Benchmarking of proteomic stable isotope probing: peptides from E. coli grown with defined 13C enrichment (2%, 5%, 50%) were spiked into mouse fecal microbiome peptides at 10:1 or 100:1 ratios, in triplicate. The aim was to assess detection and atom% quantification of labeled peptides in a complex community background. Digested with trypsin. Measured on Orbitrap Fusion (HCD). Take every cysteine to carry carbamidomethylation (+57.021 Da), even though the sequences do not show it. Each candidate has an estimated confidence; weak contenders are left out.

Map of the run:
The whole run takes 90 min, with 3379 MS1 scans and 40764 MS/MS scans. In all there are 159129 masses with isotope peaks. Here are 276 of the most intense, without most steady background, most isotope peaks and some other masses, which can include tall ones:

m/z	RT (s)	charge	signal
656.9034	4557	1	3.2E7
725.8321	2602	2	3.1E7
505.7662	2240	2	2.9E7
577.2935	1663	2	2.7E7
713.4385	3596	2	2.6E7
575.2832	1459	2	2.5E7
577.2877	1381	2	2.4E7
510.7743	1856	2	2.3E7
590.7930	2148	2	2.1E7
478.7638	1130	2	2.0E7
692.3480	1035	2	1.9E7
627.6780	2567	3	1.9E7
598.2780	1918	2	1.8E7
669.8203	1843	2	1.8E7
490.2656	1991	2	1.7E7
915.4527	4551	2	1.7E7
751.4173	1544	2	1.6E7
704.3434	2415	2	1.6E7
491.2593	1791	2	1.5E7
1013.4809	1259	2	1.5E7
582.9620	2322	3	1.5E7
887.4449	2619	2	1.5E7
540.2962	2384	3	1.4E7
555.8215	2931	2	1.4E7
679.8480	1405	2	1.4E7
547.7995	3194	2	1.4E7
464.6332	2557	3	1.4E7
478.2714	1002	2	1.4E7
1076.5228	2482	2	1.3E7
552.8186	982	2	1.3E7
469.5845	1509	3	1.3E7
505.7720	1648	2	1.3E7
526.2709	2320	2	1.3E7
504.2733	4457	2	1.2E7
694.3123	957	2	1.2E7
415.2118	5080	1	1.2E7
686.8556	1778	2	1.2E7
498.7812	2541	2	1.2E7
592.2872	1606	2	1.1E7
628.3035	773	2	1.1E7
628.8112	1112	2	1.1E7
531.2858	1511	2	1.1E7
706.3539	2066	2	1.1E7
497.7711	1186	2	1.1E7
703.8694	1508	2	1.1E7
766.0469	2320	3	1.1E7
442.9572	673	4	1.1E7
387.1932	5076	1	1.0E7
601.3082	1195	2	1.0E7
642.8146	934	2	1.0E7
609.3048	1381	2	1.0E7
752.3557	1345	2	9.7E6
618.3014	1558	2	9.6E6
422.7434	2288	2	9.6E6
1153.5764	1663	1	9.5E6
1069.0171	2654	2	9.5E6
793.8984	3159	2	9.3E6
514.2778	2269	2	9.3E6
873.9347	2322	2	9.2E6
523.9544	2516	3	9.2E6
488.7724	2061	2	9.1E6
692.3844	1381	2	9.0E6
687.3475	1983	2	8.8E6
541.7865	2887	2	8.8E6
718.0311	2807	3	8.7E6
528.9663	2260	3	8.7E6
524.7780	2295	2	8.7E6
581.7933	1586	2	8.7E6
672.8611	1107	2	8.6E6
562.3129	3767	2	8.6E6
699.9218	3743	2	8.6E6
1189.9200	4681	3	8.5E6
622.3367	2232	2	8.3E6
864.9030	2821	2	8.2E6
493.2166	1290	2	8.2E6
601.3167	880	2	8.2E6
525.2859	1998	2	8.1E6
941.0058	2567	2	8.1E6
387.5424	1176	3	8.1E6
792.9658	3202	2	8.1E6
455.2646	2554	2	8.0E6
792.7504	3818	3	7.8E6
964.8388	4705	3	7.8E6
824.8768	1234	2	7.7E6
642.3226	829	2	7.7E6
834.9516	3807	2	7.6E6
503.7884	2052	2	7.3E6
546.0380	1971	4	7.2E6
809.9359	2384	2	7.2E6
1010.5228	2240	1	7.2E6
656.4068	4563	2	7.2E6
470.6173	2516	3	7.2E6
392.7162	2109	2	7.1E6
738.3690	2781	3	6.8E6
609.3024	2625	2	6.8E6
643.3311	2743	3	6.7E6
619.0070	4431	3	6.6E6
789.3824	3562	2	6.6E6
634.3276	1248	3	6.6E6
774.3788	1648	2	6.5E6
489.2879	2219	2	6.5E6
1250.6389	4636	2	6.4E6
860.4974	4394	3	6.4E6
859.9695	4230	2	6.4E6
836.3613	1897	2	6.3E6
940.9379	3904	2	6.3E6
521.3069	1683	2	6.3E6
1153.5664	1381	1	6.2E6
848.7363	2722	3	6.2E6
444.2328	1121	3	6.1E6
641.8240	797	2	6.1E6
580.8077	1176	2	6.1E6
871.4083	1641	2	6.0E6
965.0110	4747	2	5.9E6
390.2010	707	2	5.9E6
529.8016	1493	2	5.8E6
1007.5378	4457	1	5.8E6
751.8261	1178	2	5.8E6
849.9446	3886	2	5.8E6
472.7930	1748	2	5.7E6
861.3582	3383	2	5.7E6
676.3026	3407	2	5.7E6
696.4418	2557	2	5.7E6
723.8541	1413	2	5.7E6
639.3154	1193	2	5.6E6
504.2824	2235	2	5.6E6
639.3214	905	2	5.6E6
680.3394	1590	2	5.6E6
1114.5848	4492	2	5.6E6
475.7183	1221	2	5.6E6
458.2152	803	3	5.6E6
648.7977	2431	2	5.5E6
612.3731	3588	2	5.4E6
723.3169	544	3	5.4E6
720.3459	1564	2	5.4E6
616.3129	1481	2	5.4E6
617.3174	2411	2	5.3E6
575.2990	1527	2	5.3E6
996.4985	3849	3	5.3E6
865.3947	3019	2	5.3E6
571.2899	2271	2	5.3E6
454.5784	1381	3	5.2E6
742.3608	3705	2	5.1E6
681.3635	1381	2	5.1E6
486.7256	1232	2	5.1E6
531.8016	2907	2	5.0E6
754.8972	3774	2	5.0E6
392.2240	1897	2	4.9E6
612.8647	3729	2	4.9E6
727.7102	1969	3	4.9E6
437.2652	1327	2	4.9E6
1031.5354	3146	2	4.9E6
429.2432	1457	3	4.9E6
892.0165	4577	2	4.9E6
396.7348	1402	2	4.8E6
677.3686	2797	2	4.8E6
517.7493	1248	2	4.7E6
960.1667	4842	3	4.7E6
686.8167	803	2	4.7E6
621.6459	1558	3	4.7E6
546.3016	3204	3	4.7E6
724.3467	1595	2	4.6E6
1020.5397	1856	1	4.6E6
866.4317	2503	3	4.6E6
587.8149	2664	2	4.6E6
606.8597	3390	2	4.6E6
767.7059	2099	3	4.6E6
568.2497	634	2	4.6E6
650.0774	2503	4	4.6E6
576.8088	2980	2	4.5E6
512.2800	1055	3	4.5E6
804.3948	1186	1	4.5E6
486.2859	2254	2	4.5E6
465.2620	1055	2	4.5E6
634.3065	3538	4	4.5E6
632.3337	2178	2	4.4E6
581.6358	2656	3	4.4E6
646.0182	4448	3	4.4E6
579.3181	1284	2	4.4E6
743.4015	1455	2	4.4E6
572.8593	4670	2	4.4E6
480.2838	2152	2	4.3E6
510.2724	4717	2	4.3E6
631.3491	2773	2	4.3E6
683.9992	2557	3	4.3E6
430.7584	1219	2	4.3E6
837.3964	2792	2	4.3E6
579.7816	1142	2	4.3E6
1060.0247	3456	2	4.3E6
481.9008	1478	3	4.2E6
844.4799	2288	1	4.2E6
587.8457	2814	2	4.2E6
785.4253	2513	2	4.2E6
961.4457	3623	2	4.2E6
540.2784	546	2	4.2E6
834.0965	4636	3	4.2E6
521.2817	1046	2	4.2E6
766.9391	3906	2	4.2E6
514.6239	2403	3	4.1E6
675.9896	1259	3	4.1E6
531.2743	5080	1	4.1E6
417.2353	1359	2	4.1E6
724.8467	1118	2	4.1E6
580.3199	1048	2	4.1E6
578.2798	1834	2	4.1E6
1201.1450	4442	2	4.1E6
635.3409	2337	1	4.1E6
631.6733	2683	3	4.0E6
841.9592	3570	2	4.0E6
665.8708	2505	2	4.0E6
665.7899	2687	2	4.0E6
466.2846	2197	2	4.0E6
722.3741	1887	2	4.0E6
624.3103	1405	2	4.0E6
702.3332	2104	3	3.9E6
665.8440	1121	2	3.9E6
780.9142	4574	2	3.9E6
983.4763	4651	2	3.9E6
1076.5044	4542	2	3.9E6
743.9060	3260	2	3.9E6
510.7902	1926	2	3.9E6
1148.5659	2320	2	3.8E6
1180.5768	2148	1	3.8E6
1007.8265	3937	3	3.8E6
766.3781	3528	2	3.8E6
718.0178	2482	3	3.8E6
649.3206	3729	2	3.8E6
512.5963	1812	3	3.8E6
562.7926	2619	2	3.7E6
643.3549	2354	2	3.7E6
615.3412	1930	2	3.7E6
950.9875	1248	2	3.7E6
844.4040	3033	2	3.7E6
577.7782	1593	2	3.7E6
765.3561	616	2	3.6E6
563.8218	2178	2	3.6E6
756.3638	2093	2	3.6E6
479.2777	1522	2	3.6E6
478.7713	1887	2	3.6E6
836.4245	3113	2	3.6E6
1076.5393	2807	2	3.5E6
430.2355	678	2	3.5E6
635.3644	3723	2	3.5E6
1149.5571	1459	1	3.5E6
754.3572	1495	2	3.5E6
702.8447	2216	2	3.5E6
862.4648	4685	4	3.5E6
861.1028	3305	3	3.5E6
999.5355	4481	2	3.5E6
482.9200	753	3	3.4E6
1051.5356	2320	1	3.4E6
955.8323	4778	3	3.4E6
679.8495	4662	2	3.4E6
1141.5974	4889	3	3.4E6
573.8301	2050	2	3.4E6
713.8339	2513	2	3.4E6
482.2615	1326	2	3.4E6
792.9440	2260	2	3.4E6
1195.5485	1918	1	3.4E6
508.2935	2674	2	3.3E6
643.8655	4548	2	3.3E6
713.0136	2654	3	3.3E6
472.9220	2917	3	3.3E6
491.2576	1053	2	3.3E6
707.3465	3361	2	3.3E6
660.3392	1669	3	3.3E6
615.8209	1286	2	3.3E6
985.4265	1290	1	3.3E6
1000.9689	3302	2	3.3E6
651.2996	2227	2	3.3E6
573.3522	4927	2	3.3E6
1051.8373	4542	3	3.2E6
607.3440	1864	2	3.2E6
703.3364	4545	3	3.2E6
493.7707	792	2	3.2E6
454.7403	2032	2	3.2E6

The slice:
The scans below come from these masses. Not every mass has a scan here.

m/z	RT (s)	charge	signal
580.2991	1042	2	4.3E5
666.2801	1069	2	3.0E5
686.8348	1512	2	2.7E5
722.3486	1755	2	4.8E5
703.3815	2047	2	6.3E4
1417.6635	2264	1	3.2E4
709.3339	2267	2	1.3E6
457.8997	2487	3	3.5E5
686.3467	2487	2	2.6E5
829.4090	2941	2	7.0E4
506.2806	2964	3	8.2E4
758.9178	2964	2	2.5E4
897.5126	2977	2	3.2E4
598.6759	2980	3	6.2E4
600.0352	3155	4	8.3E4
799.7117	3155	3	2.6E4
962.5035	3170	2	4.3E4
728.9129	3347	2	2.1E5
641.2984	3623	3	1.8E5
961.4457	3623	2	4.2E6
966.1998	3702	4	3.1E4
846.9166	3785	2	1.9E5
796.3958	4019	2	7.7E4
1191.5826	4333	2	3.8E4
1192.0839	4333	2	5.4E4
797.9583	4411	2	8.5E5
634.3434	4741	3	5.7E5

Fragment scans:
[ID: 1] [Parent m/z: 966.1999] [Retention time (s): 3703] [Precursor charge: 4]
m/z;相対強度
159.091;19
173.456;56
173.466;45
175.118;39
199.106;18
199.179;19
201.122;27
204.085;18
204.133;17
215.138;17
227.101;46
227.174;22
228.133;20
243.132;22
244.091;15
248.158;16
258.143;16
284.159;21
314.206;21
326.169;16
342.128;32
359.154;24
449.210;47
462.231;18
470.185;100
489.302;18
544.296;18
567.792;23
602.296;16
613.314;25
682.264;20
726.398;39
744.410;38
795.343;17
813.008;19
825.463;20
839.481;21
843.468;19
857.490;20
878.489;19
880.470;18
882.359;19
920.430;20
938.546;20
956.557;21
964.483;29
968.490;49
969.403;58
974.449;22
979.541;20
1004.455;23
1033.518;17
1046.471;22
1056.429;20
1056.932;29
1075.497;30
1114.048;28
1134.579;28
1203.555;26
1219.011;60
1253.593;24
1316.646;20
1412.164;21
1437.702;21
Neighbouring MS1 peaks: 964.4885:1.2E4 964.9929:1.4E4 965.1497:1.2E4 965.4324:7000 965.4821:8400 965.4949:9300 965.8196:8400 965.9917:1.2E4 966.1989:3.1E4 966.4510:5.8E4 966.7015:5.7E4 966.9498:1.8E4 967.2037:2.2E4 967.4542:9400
Fragment ions:
ion	m/z
y9	1046.47
y16(2+)	882.36
y19(2+) +YNA	1056.43
y22(2+) +PDL	1219.01
y22(3+)	813.01
y26(3+)	969.40
b2 +LS	201.12
b5 +TLE	544.30
b7 +SI	744.41
b8 +L	857.49
b9 +V	956.56
b3-H2O	284.16
b6-H2O	613.31
b7-H2O	726.40
b8-H2O	839.48
b9-H2O	938.55
int. EGG	244.09
int. SIL	314.21
int. VPE	326.17
int. PED	342.13
int. LYNA	462.23
int. PEDQ	470.19
int. PEDQPD	682.26
y19(2+) isotope	1056.93
Leading candidate: LSTLESILVPEDQPDLYNANCGGAEEGGHQGYYHK
Estimated confidence: highly likely, 90%
Other possibilities: n/a

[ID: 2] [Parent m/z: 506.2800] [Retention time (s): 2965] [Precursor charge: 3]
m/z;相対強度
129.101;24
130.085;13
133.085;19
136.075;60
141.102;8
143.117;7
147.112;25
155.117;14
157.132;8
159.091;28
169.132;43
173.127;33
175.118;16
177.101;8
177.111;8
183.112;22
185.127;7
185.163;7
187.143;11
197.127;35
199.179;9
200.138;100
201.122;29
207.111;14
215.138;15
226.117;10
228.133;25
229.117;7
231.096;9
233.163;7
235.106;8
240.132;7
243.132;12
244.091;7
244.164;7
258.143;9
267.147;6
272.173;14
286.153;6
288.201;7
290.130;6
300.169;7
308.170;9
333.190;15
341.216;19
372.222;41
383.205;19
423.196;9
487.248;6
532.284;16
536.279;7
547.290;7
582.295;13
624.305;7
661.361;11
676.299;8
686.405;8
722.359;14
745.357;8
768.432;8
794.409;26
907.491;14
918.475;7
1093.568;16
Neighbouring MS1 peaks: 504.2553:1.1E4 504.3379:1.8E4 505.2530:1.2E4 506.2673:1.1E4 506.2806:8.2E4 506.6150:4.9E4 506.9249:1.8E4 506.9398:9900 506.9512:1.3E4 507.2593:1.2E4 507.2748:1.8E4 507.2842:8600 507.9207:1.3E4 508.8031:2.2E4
Fragment ions:
ion	m/z
y1 +K	147.11
y3 +PQ	372.22
y4 +D	487.25
y5 +H	624.31
y7 +GL	794.41
y8 +I	907.49
y9 +W	1093.57
y9(2+)	547.29
b2 +NL	228.13
y1-H2O	129.10
y1-NH3	130.09
y2-NH3	258.14
a2	200.14
int. GLH	308.17
int. PVW	383.21
int. GLHD	423.20
Imm-W	159.09
Leading candidate: NLPVWIGLHDPQK
Estimated confidence: almost certain, 99%
Other possibilities: n/a

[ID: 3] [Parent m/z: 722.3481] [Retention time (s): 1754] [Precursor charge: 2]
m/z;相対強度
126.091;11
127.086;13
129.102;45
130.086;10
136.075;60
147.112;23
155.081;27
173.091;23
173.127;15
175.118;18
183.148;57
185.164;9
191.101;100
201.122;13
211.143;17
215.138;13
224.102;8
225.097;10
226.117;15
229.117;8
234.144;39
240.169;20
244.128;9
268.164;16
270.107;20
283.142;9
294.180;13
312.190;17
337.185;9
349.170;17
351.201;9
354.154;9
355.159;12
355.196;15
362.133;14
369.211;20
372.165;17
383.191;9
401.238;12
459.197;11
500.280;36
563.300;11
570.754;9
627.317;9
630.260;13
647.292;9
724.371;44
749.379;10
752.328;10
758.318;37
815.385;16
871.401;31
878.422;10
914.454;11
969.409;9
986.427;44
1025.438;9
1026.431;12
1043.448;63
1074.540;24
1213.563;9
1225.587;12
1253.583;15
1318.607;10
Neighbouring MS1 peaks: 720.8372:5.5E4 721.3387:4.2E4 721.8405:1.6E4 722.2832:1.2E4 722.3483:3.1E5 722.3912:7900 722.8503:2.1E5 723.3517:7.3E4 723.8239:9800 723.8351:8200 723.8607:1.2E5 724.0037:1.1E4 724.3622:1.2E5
Fragment ions:
ion	m/z
y2 +TA	191.10
y4 +PI	401.24
b3 +FSH	372.17
b4 +S	459.20
b6 +GN	630.26
b7 +Q	758.32
b8 +L	871.40
b9 +D	986.43
b10 +G	1043.45
b11(2+) +P	570.75
b12 +I	1253.58
y2-H2O	173.09
b3-H2O	354.15
b9-NH3	969.41
b10-H2O	1025.44
b10-NH3	1026.43
a12	1225.59
int. GPI	268.16
int. DGP	270.11
int. PIT-H2O	294.18
int. PIT	312.19
int. GPIT	369.21
int. LDGP	383.19
Leading candidate: FSHSGNQLDGPITA
Estimated confidence: almost certain, 99%
Other possibilities: n/a

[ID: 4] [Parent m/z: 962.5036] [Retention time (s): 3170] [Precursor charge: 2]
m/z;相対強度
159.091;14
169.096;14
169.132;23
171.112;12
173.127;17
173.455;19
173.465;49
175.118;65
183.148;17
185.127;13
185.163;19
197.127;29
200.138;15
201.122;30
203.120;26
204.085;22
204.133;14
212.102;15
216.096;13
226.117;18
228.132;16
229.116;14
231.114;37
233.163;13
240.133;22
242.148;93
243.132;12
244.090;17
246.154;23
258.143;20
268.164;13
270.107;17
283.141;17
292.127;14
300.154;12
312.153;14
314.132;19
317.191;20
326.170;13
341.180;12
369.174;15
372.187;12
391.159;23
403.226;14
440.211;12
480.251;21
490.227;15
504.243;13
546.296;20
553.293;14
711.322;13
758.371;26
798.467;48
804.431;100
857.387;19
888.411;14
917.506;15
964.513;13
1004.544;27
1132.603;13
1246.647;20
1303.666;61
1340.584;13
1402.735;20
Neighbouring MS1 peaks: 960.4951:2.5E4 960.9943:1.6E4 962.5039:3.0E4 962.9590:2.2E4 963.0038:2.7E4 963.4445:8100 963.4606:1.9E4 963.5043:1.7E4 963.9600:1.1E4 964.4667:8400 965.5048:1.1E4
Fragment ions:
ion	m/z
y1 +R	175.12
y2 +A	246.15
y3 +A	317.19
y4 +Y	480.25
y7 +PNL	804.43
y8 +L	917.51
y9 +S	1004.54
y10 +Q	1132.60
y11 +N	1246.65
y12 +G	1303.67
y13 +V	1402.74
b2 +IS	201.12
b5-H2O	504.24
a2	173.13
int. GTV-H2O	240.13
int. GTV	258.14
int. TVGN	372.19
Leading candidate: ISYGTVGNQSLPNLYAAR
Estimated confidence: almost certain, 98%
Other possibilities: n/a

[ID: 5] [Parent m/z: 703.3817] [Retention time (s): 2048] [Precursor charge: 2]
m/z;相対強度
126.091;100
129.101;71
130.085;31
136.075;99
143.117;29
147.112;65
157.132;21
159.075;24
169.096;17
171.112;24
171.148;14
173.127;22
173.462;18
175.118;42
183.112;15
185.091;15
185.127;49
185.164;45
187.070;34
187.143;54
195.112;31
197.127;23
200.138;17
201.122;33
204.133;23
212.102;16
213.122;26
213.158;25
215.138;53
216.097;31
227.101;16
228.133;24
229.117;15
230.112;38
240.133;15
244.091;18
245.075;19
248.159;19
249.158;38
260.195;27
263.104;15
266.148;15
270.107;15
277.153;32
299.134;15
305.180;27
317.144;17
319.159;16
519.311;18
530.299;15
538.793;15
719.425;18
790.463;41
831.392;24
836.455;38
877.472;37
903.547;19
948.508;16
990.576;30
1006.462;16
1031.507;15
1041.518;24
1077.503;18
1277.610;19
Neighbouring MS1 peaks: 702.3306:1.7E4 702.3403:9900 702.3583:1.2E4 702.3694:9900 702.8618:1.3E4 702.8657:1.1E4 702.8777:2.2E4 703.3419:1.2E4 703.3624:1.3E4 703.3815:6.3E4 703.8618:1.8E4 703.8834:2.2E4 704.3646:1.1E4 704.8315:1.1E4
Fragment ions:
ion	m/z
y1 +K	147.11
y2 +T	248.16
y3 +G	305.18
y5 +TL	519.31
y7 +TV	719.43
y8 +A	790.46
y9 +L	903.55
y10 +S	990.58
b2 +GE	187.07
y1-H2O	129.10
y1-NH3	130.09
b3-H2O	270.11
a2	159.08
Leading candidate: GETQSLATVTLGTK
Estimated confidence: almost certain, 99%
Other possibilities: n/a

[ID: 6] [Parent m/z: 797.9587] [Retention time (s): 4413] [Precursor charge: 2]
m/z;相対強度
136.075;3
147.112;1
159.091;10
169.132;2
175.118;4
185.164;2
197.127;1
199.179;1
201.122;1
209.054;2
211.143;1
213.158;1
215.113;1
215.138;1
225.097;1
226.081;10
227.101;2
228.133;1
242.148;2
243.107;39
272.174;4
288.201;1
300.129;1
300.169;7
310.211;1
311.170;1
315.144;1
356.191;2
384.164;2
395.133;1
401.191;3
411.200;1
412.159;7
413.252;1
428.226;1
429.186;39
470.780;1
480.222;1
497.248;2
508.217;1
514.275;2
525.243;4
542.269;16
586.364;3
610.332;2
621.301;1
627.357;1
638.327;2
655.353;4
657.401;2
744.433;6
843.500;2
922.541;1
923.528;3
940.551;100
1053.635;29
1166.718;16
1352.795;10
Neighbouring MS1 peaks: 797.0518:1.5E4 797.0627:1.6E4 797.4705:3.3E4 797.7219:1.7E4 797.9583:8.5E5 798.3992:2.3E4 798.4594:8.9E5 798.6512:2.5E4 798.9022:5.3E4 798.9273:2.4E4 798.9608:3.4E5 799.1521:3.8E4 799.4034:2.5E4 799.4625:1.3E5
Fragment ions:
ion	m/z
y1 +R	175.12
y2 +L	288.20
y5 +GLQ	586.36
y6 +A	657.40
y7 +S	744.43
y8 +V	843.50
y9 +P	940.55
y9(2+)	470.78
y10 +L	1053.64
y11 +L	1166.72
y12 +W	1352.80
b2 +NQ	243.11
b3 +W	429.19
b4 +L	542.27
b5 +L	655.35
y8-H2O(2+)	413.25
y9-H2O	922.54
y9-NH3	923.53
b2-H2O	225.10
b2-NH3	226.08
b3-NH3	412.16
b4-NH3	525.24
b5-NH3	638.33
a2	215.11
a3	401.19
a4	514.28
a5	627.36
int. PV-CO	169.13
int. PV	197.13
int. LP	211.14
int. LQ	242.15
int. WL-CO	272.17
int. WL	300.17
int. LPV	310.21
int. QW	315.14
int. QWL	428.23
Imm-W	159.09
Leading candidate: NQWLLPVSAGLQLR
Estimated confidence: almost certain, 99%
Other possibilities: n/a

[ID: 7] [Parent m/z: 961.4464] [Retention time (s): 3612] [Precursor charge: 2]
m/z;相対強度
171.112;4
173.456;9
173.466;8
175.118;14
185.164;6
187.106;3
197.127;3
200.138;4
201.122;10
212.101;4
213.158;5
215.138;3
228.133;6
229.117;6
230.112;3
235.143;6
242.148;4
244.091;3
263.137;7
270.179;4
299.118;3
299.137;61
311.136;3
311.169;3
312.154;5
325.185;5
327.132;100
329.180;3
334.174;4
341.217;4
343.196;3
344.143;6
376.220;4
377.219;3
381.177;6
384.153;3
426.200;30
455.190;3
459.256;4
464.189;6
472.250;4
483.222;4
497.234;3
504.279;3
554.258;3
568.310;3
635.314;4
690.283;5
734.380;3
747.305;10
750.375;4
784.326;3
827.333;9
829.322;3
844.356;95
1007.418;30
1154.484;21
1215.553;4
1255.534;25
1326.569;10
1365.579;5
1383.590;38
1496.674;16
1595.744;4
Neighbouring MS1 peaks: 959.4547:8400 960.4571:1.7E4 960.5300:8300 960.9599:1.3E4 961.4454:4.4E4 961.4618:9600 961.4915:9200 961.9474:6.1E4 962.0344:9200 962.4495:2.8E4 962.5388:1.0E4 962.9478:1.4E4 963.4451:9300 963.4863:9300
Fragment ions:
ion	m/z
y1 +R	175.12
y3 +CE	464.19
y5 +PE	690.28
y6 +G	747.31
y7 +P	844.36
y8 +Y	1007.42
y9 +F	1154.48
y10 +T	1255.53
y11 +A	1326.57
y12 +G	1383.59
y13 +L	1496.67
y14 +V	1595.74
b2 +YY	327.13
b3 +V	426.20
y7-NH3	827.33
y12-H2O	1365.58
b7-H2O	750.38
a2	299.14
int. LG	171.11
int. VL-CO	185.16
int. GAT-H2O	212.10
int. VL	213.16
int. GAT	230.11
int. YV-CO	235.14
int. LGA	242.15
int. YV	263.14
int. VLG	270.18
int. FY	311.14
int. VLGA	341.22
int. LGAT	343.20
int. YVL	376.22
int. PGPE	381.18
int. ATFY	483.22
Leading candidate: YYVLGATFYPGPECER
Estimated confidence: almost certain, 99%
Other possibilities: n/a

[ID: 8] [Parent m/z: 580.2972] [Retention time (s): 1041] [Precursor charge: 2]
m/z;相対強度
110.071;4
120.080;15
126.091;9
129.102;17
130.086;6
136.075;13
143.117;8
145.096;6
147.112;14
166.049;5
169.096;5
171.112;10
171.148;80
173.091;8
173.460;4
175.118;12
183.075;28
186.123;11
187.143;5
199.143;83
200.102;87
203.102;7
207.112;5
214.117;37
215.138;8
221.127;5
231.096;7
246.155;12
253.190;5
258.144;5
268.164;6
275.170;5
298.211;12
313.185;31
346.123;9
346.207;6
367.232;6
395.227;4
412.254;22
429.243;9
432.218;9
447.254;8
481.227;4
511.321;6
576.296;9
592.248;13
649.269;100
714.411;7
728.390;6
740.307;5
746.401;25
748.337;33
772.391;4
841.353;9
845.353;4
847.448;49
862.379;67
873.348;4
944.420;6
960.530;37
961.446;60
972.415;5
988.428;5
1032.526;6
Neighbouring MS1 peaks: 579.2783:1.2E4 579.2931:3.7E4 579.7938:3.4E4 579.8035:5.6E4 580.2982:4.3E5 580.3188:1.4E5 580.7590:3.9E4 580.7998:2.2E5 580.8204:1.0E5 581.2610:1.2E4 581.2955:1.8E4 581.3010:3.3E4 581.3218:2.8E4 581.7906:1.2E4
Fragment ions:
ion	m/z
y1 +K	147.11
y6	748.34
y7 +N	862.38
y8 +V	961.45
y8(2+)	481.23
b2 +VV	199.14
b3 +V	298.21
b4 +N	412.25
y1-H2O	129.10
y1-NH3	130.09
y7-NH3	845.35
y8-NH3	944.42
b4-NH3	395.23
a2	171.15
int. VVN	313.19
Imm-H	110.07
Leading candidate: VVVNHHDPDK
Estimated confidence: about even, 60%
Other possibilities: other [about even, 40%]

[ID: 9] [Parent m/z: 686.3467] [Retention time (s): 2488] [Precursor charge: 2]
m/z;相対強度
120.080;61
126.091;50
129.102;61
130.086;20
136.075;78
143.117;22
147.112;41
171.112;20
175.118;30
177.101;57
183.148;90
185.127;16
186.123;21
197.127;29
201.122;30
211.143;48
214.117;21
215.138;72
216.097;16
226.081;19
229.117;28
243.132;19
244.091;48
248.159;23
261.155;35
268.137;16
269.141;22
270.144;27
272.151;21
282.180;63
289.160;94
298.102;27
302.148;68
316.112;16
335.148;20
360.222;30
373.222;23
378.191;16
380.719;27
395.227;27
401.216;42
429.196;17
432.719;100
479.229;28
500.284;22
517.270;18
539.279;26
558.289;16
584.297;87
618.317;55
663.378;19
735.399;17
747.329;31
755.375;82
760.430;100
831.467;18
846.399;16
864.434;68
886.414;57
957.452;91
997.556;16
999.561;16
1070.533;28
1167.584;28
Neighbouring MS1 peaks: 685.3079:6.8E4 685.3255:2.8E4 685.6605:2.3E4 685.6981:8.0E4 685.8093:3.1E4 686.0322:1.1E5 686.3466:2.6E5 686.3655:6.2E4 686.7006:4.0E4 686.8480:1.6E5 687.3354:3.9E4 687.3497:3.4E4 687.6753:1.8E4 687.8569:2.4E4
Fragment ions:
ion	m/z
y1 +R	175.12
y3 +GG	289.16
y5 +LD	517.27
y6 +T	618.32
y7 +H	755.38
y7(2+)	378.19
y8 +M	886.41
y9 +A	957.45
y9(2+)	479.23
y10 +I	1070.53
y11 +P	1167.58
y11(2+)	584.30
b3 +GFP	302.15
a2	177.10
int. PIA	282.18
Imm-F	120.08
Leading candidate: GFPIAMHTLDGGR
Estimated confidence: almost certain, 99%
Other possibilities: n/a

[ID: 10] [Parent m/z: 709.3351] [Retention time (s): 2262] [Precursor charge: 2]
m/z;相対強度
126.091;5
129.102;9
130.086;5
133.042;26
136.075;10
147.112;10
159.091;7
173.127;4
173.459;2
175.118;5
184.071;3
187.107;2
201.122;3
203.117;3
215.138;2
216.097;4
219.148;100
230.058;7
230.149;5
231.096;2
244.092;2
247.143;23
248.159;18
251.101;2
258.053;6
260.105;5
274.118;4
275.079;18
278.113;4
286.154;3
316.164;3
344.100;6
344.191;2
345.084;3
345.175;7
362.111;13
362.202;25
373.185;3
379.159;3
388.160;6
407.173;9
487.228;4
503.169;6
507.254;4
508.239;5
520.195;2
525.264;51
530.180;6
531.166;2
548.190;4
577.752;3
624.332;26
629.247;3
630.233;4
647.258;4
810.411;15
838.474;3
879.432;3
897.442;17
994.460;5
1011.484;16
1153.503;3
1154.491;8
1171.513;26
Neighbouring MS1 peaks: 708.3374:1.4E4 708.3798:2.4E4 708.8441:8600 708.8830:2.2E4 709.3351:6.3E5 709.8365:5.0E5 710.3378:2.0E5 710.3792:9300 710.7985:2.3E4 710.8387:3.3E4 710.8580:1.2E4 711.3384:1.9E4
Fragment ions:
ion	m/z
y1 +K	147.11
y2 +T	248.16
y3 +N	362.20
y4 +Y	525.26
y5 +V	624.33
y6 +W	810.41
y7 +S	897.44
y8 +N	1011.48
y9 +C	1171.51
b2 +FV	247.14
b3 +C	407.17
y1-H2O	129.10
y1-NH3	130.09
y2-H2O	230.15
y3-H2O	344.19
y3-NH3	345.18
y4-H2O	507.25
y4-NH3	508.24
y7-H2O	879.43
y8-NH3	994.46
y9-H2O	1153.50
y9-NH3	1154.49
y9-NH3(2+)	577.75
a2	219.15
int. NT	216.10
int. VC	260.11
int. SW	274.12
int. CN	275.08
int. YN	278.11
int. WV	286.15
int. CNS-H2O	344.10
int. CNS	362.11
int. SWV	373.19
int. YNT	379.16
int. NSW	388.16
int. NSWV	487.23
int. CNSW	548.19
Imm-C(cam)	133.04
Imm-Y	136.08
Imm-W	159.09
Leading candidate: FVCNSWVYNTK
Estimated confidence: almost certain, 99%
Other possibilities: n/a

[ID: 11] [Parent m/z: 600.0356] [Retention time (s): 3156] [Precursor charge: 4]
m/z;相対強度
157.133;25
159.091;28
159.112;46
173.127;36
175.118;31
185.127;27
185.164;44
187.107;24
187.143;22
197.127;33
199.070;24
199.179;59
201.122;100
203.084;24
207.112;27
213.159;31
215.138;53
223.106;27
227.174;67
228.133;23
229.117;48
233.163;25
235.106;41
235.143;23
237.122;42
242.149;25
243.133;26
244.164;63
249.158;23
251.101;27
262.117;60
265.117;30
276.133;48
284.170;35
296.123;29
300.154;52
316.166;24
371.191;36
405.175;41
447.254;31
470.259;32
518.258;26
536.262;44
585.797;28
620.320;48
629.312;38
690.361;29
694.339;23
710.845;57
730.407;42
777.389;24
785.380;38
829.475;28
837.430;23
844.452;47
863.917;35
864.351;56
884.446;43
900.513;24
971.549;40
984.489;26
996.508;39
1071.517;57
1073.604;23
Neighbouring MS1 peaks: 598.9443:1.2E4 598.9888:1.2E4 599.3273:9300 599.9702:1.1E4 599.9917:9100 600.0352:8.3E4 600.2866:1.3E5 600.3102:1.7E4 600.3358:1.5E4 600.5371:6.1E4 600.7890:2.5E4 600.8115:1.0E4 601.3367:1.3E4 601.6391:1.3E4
Fragment ions:
ion	m/z
y2 +HK	284.17
y8	984.49
y9 +S	1071.52
y9(2+)	536.26
y10(2+) +V	585.80
y11(2+) +S	629.31
y12(2+) +Y	710.85
b2 +FQ	276.13
b3 +E	405.18
b4 +I	518.26
b7 +GCE	864.35
int. EIG	300.15
int. QEI	371.19
Leading candidate: FQEIGCEIYSVSTDTHFVHK
Estimated confidence: almost certain, 99%
Other possibilities: n/a

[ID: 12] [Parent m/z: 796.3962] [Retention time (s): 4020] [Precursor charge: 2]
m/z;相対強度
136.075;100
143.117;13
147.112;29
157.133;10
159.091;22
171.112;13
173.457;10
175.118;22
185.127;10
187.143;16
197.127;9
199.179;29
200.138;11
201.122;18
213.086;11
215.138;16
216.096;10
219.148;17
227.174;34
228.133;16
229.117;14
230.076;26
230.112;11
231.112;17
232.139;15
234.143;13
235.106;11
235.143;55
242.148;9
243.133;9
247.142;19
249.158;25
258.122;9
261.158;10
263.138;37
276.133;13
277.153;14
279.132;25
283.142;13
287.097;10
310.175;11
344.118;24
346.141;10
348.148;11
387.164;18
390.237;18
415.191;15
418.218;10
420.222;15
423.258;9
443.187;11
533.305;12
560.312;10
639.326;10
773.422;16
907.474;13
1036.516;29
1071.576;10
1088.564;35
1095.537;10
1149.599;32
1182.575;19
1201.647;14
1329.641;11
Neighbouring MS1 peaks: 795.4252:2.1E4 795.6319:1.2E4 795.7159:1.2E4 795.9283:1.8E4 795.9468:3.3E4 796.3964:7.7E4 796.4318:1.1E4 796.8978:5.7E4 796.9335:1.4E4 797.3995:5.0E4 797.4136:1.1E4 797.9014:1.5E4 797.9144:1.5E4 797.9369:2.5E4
Fragment ions:
ion	m/z
y1 +R	175.12
y2 +G	232.14
y3 +W	418.22
y7	907.47
y8 +E	1036.52
y9 +I	1149.60
b2 +ND	230.08
b3 +G	287.10
b4 +G	344.12
b5 +V	443.19
a5	415.19
Imm-W	159.09
Leading candidate: NDGGVIEQTFLWGR
Estimated confidence: almost certain, 99%
Other possibilities: n/a

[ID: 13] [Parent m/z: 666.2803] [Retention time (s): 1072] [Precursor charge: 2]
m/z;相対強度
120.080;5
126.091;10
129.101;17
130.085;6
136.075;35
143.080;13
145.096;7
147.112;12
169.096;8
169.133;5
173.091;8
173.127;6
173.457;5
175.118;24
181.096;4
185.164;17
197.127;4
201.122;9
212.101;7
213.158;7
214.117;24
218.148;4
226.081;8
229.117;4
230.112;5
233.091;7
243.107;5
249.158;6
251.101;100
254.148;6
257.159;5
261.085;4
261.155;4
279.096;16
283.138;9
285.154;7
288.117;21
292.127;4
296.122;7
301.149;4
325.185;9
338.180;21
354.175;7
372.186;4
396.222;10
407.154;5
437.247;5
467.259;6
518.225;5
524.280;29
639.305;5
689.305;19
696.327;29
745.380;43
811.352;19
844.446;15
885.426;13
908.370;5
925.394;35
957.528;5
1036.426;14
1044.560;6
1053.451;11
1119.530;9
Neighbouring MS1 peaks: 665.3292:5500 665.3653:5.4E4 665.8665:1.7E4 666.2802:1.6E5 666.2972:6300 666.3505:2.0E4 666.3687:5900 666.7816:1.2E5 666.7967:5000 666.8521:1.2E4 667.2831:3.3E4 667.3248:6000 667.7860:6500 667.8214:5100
Fragment ions:
ion	m/z
y1 +R	175.12
y2 +Y	338.18
y3 +V	437.25
y4 +S	524.28
y5 +D	639.31
y6 +G	696.33
y7 +D	811.35
y8 +N	925.39
y9 +Q	1053.45
b2 +N[+0.9840]Y	279.10
b3 +Q	407.15
y8-NH3	908.37
y9-NH3	1036.43
y9-H2O(2+)	518.23
b2-H2O	261.09
a2	251.10
int. QN	243.11
int. YQ	292.13
Imm-Y	136.08
Leading candidate: N[+0.9840]YQNDGDSVYR
Estimated confidence: almost certain, 98%
Other possibilities: n/a

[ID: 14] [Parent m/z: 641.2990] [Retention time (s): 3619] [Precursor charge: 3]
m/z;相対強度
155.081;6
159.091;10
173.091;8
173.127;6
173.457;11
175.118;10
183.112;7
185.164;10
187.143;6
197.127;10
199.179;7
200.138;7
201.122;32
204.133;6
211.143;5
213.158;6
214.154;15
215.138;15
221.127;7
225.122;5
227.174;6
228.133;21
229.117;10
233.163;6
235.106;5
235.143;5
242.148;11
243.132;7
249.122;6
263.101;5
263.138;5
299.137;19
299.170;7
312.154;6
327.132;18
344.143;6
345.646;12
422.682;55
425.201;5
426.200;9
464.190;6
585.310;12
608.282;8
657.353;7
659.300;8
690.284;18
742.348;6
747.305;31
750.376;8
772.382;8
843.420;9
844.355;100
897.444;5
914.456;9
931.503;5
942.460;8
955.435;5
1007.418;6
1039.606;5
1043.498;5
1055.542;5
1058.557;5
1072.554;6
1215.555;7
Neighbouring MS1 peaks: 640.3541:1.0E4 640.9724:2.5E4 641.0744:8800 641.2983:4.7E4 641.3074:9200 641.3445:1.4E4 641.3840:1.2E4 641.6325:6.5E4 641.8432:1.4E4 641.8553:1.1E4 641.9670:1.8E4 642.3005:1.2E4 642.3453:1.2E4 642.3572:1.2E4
The same neutral mass as scan 7, at another charge and at about the same time. Recurring here: that scan's b2, b3, y1, y3, y5, y6, y7 and y8.
Fragment ions:
ion	m/z
y1 +R	175.12
y3 +CE	464.19
y5 +PE	690.28
y5(2+)	345.65
y6 +G	747.31
y7 +P	844.36
y7(2+)	422.68
y8 +Y	1007.42
b2 +YY	327.13
b3 +V	426.20
b7-H2O	750.38
b8-H2O	897.44
a2	299.14
int. PG	155.08
int. AT	173.09
int. VL-CO	185.16
int. VL	213.16
int. TF-CO	221.13
int. YV-CO	235.14
int. LGA	242.15
int. TF	249.12
int. YV	263.14
Leading candidate: YYVLGATFYPGPECER
Estimated confidence: almost certain, 99%
Other possibilities: n/a

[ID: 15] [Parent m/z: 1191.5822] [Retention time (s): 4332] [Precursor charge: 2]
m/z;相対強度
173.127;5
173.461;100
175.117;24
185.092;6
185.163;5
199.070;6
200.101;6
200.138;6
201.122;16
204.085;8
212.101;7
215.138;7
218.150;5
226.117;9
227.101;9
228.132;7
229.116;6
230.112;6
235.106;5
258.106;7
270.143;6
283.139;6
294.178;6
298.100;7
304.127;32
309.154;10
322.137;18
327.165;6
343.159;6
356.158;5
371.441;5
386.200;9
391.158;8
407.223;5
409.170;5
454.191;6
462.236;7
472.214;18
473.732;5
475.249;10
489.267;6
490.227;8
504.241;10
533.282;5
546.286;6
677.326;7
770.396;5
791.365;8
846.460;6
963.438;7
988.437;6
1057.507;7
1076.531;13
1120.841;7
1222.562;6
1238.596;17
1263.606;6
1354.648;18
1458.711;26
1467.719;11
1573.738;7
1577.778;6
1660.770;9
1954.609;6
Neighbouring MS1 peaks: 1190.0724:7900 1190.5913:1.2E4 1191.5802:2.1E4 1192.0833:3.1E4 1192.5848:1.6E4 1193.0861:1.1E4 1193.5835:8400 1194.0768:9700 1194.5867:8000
Fragment ions:
ion	m/z
y4	475.25
y5 +A	546.29
y6 +M	677.33
y7 +N	791.37
y10 +LTA	1076.53
y14	1458.71
y15 +D	1573.74
y16 +S	1660.77
b3 +ASY	322.14
y3-H2O	386.20
b3-H2O	304.13
b5-H2O	504.24
Leading candidate: ASYISVTSDPVADLTANMAAEQK
Estimated confidence: highly likely, 90%
Other possibilities: n/a

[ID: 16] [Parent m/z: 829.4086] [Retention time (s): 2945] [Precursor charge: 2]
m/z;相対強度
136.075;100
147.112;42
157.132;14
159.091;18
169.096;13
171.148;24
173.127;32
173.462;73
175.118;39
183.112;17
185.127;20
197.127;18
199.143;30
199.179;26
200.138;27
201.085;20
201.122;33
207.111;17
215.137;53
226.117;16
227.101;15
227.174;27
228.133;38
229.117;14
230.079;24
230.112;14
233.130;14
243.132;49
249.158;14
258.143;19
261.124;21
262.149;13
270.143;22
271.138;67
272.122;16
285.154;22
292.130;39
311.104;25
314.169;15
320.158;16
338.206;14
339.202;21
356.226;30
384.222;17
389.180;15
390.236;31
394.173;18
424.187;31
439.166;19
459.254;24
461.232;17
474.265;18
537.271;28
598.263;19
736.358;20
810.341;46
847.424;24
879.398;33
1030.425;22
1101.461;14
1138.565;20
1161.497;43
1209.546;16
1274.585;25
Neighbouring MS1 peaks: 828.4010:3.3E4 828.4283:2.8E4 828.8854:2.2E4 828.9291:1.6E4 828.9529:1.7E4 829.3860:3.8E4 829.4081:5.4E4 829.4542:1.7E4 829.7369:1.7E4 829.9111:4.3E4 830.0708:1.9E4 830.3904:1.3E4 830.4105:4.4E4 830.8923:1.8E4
Fragment ions:
ion	m/z
y1 +K	147.11
y4 +DAQ	461.23
y10	1161.50
y11 +L	1274.59
b3 +VGN	271.14
b4 +I	384.22
y2-NH3	258.14
a4	356.23
Imm-Y	136.08
Leading candidate: VGNILSSDTFYDAQK
Estimated confidence: highly likely, 90%
Other possibilities: n/a

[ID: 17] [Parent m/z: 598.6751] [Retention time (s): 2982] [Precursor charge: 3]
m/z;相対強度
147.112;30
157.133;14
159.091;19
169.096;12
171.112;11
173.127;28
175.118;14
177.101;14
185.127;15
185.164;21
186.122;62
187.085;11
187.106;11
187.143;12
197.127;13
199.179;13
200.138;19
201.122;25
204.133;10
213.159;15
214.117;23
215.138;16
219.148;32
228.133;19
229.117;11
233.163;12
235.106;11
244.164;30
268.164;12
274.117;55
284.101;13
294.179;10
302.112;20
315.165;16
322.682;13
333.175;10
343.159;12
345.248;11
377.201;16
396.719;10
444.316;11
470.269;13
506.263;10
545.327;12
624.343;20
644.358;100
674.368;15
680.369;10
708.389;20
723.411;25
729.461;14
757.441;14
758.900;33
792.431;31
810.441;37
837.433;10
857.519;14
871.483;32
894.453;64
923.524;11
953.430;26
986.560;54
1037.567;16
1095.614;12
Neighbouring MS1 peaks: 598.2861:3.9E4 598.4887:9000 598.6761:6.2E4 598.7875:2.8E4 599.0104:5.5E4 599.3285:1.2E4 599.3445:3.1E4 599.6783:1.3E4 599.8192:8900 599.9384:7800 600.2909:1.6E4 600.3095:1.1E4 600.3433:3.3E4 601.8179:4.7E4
Fragment ions:
ion	m/z
y1 +K	147.11
y3 +TE	377.20
y6 +PGI	644.36
y6(2+)	322.68
y7 +L	757.44
y8 +N	871.48
b2 +KG	186.12
b5 +VNA	470.27
b7 +PG	624.34
b8 +V	723.41
b9 +S	810.44
b10 +I	923.52
b11 +N	1037.57
b2-NH3	169.10
b3-NH3	268.16
b9-H2O	792.43
b9-H2O(2+)	396.72
int. SIN	315.17
Leading candidate: KGVNAPGVSINLPGITEK
Estimated confidence: almost certain, 99%
Other possibilities: n/a

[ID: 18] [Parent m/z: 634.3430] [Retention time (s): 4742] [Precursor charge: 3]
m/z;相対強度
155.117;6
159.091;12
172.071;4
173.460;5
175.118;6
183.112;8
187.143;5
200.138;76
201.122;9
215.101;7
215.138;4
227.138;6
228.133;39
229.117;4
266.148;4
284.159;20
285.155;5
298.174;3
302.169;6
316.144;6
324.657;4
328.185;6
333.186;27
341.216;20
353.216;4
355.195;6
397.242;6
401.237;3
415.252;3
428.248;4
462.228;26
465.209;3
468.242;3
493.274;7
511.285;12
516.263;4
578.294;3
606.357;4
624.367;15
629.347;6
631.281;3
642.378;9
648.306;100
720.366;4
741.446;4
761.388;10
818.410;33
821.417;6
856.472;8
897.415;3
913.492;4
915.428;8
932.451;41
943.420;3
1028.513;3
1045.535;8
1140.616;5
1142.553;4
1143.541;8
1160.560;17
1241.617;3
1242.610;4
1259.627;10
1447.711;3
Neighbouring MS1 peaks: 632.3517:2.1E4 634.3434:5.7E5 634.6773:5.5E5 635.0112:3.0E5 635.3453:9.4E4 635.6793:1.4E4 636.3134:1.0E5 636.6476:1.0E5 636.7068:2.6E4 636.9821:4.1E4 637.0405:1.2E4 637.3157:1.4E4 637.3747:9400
Fragment ions:
ion	m/z
y1 +R	175.12
y3 +GT	333.19
y4 +E	462.23
y5 +W	648.31
y5(2+)	324.66
y6 +I	761.39
y7 +G	818.41
y8 +N	932.45
y9 +I	1045.54
y10 +D	1160.56
y11 +V	1259.63
b2 +NI	228.13
b3 +L	341.22
b4 +S	428.25
b6 +TI	642.38
b7 +V	741.45
b8 +D	856.47
b11 +ING	1140.62
y5-NH3	631.28
y5-NH3(2+)	316.14
y8-NH3	915.43
y9-NH3	1028.51
y10-H2O	1142.55
y10-NH3	1143.54
y11-H2O	1241.62
y11-NH3	1242.61
b5-H2O	511.29
b6-H2O	624.37
a2	200.14
int. NG	172.07
int. LS-H2O	183.11
int. TI-CO	187.14
int. LS	201.12
int. VD	215.10
int. TI	215.14
int. DI	229.12
int. LST-H2O	284.16
int. ING	285.16
int. LST	302.17
int. IVD	328.19
int. STIV	401.24
int. ILST	415.25
Imm-W	159.09
Leading candidate: NILSTIVDINGIWEGTR
Estimated confidence: almost certain, 99%
Other possibilities: n/a

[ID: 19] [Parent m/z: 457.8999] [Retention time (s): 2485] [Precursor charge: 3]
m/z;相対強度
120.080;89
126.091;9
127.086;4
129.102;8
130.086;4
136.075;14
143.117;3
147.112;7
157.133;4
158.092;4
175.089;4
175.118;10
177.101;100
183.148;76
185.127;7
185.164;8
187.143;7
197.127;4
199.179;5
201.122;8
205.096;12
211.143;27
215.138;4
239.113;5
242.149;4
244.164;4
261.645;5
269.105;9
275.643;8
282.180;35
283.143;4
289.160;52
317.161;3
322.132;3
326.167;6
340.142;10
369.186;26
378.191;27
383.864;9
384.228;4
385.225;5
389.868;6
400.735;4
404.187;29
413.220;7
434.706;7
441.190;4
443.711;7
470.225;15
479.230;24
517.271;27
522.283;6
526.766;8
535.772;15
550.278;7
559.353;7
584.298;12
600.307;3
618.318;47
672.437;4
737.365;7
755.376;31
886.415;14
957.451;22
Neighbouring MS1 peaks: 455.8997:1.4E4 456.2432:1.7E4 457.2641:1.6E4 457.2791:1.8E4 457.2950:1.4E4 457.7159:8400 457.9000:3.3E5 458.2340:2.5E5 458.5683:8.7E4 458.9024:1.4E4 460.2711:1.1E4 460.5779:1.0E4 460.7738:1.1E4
The same neutral mass as scan 9, in a different charge state and at about the same time. The peaks in common include that scan's y5, y6, y7, y7(2+), y8, y9, y9(2+) and y11(2+).
Fragment ions:
ion	m/z
y1 +R	175.12
y3 +GG	289.16
y4 +D	404.19
y5 +L	517.27
y6 +T	618.32
y7 +H	755.38
y7(2+)	378.19
y8 +M	886.42
y8(2+)	443.71
y9 +A	957.45
y9(2+)	479.23
y10(2+) +I	535.77
y11(2+) +P	584.30
y11(3+)	389.87
b2 +GF	205.10
y1-NH3	158.09
y6-H2O	600.31
y7-H2O	737.37
y7-H2O(2+)	369.19
y8-H2O(2+)	434.71
y9-H2O(2+)	470.23
y10-H2O(2+)	526.77
a2	177.10
int. IA-CO	157.13
int. PI-CO	183.15
int. IA	185.13
int. TL-CO	187.14
int. TL-H2O	197.13
int. PI	211.14
int. TL	215.14
int. HT	239.11
int. MH	269.11
int. PIA	282.18
int. AMH	340.14
int. PIAM	413.22
int. AMHT	441.19
int. PIAMH	550.28
Imm-F	120.08
Leading candidate: GFPIAMHTLDGGR
Estimated confidence: almost certain, 99%
Other possibilities: n/a

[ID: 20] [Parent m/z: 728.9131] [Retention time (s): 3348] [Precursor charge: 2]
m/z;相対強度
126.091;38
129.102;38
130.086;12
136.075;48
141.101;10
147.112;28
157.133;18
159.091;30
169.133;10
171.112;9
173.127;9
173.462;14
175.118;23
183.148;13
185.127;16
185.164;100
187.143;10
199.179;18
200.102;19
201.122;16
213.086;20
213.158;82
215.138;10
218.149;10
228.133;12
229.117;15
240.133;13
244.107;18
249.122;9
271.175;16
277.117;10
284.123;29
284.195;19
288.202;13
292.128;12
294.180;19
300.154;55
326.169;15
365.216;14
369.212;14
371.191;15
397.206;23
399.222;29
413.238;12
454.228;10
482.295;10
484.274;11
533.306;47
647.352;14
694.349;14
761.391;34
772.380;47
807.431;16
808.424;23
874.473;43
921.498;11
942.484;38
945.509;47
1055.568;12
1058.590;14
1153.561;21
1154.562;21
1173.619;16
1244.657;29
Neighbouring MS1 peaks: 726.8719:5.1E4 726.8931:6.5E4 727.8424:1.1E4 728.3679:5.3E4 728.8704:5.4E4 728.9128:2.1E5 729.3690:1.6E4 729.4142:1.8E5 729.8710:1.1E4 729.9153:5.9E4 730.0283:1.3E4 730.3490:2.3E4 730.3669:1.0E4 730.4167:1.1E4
Fragment ions:
ion	m/z
y1 +K	147.11
y2 +F	294.18
y3 +A	365.22
y5 +PA	533.31
y6 +N	647.35
y7 +N	761.39
y8 +L	874.47
y9 +A	945.51
y10 +L	1058.59
y11 +D	1173.62
y12 +A	1244.66
b2 +VL	213.16
b3 +A	284.20
b4 +D	399.22
y1-H2O	129.10
y1-NH3	130.09
a2	185.16
int. PAA	240.13
int. LAD	300.15
int. ADLA	371.19
int. LADL	413.24
Leading candidate: VLADLALNNPAAFK
Estimated confidence: almost certain, 99%
Other possibilities: n/a

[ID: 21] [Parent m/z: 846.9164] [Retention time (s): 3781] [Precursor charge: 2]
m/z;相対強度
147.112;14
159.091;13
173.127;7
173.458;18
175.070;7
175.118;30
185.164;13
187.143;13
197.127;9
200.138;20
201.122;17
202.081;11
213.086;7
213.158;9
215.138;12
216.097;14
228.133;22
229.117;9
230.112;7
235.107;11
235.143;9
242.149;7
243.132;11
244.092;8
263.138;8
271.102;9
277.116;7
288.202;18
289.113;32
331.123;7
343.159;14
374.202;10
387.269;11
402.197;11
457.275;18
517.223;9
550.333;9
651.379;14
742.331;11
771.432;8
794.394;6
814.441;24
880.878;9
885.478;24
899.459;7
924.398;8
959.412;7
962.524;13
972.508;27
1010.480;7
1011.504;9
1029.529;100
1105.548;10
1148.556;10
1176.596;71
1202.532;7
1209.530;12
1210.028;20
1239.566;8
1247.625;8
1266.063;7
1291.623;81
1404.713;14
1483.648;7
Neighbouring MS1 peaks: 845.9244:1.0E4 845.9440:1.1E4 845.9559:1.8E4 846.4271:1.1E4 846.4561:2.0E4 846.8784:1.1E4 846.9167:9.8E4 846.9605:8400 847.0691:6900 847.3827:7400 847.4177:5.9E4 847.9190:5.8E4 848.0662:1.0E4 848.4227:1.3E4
Fragment ions:
ion	m/z
y1 +R	175.12
y2 +I	288.20
y3 +V	387.27
y4 +Y	550.33
y5 +T	651.38
y6 +Y	814.44
y7 +A	885.48
y8 +S	972.51
y9 +G	1029.53
y10 +F	1176.60
y11 +D	1291.62
y12 +L	1404.71
b2 +SS	175.07
b3 +N	289.11
b4 +L	402.20
b5 +D	517.22
y14-H2O(2+)	794.39
b3-H2O	271.10
a4	374.20
int. VI-CO	185.16
int. NL-CO	200.14
int. LD-CO	201.12
int. SN	202.08
int. VI	213.16
int. GSA	216.10
int. NL	228.13
int. LD	229.12
int. AY	235.11
int. YV-CO	235.14
int. YV	263.14
int. NLD	343.16
Leading candidate: SSNLDFGSAYTYVIR
Estimated confidence: almost certain, 99%
Other possibilities: n/a

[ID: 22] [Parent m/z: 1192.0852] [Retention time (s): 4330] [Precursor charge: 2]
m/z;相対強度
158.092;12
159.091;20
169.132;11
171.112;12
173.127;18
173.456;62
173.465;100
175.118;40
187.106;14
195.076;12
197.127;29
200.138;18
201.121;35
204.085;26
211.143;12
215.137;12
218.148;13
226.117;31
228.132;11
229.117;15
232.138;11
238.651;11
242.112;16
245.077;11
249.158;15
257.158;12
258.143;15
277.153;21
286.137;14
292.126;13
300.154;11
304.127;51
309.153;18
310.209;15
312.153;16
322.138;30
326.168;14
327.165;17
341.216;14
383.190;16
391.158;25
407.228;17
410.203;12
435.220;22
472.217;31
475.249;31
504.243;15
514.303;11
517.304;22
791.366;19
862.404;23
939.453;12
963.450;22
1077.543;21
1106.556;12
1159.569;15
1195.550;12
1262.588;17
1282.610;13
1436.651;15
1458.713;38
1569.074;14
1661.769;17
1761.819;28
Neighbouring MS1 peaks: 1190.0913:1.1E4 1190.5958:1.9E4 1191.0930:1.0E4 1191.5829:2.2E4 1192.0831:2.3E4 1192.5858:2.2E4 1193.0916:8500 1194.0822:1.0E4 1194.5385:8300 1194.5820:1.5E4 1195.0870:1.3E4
Fragment ions:
ion	m/z
y4	475.25
y7 +NMA	791.37
y8 +A	862.40
y9 +T	963.45
y12 +ADL	1262.59
y14 +PV	1458.71
y17 +TSD	1761.82
b3 +ASY	322.14
b4 +I	435.22
y2-H2O	257.16
y2-NH3	258.14
b3-H2O	304.13
b5-H2O	504.24
a4	407.23
int. VAD	286.14
int. ADL	300.15
int. DPV	312.15
int. DPVA	383.19
Leading candidate: ASYISVTSDPVADLTANMAAEQK via the M+1 peak
Estimated confidence: highly likely, 90%
Other possibilities: n/a

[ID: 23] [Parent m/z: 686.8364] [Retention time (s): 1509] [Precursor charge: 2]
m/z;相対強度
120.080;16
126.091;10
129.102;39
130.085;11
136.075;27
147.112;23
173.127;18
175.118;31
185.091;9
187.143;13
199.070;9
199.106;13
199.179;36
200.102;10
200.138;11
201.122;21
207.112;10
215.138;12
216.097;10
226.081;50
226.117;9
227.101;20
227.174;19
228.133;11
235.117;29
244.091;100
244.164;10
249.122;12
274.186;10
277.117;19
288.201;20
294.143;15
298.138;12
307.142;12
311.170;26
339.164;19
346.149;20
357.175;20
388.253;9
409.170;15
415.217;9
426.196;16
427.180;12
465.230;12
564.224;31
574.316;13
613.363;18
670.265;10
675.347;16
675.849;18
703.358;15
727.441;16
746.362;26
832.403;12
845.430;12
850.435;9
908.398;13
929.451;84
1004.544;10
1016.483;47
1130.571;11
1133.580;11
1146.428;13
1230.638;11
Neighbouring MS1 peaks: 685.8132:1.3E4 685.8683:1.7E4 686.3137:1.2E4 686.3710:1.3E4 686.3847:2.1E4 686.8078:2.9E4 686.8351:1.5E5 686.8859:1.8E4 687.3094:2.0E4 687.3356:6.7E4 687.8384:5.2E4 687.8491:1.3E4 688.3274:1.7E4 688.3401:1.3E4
Fragment ions:
ion	m/z
y1 +K	147.11
y3 +QI	388.25
y5 +AD	574.32
y6 +E	703.36
y7 +E	832.40
y8 +P	929.45
y8(2+)	465.23
y9 +S	1016.48
b2 +EN	244.09
b3 +I	357.18
y1-H2O	129.10
y1-NH3	130.09
b2-H2O	226.08
b3-H2O	339.16
b4-H2O	426.20
b4-NH3	427.18
a2	216.10
int. PEEADQ	670.27
Leading candidate: ENISPEEADQIK
Estimated confidence: almost certain, 99%
Other possibilities: n/a

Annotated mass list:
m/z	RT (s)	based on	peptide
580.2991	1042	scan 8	VVVNHHDPDK (uncertain)
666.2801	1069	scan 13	N[+0.9840]YQNDGDSVYR
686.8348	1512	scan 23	ENISPEEADQIK
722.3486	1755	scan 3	FSHSGNQLDGPITA
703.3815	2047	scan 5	GETQSLATVTLGTK
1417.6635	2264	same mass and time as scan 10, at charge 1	FVCNSWVYNTK
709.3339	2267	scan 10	FVCNSWVYNTK
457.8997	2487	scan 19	GFPIAMHTLDGGR
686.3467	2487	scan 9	GFPIAMHTLDGGR
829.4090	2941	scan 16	VGNILSSDTFYDAQK
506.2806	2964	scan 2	NLPVWIGLHDPQK
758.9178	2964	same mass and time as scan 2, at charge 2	NLPVWIGLHDPQK
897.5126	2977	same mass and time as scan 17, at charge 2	KGVNAPGVSINLPGITEK
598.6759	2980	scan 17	KGVNAPGVSINLPGITEK
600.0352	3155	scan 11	FQEIGCEIYSVSTDTHFVHK
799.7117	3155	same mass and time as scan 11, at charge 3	FQEIGCEIYSVSTDTHFVHK
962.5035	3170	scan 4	ISYGTVGNQSLPNLYAAR
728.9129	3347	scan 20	VLADLALNNPAAFK
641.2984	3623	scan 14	YYVLGATFYPGPECER
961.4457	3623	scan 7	YYVLGATFYPGPECER
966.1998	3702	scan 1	LSTLESILVPEDQPDLYNANCGGAEEGGHQGYYHK
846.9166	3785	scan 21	SSNLDFGSAYTYVIR
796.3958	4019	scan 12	NDGGVIEQTFLWGR
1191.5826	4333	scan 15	ASYISVTSDPVADLTANMAAEQK
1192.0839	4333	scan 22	ASYISVTSDPVADLTANMAAEQK via the M+1 peak
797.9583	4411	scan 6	NQWLLPVSAGLQLR
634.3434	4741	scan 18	NILSTIVDINGIWEGTR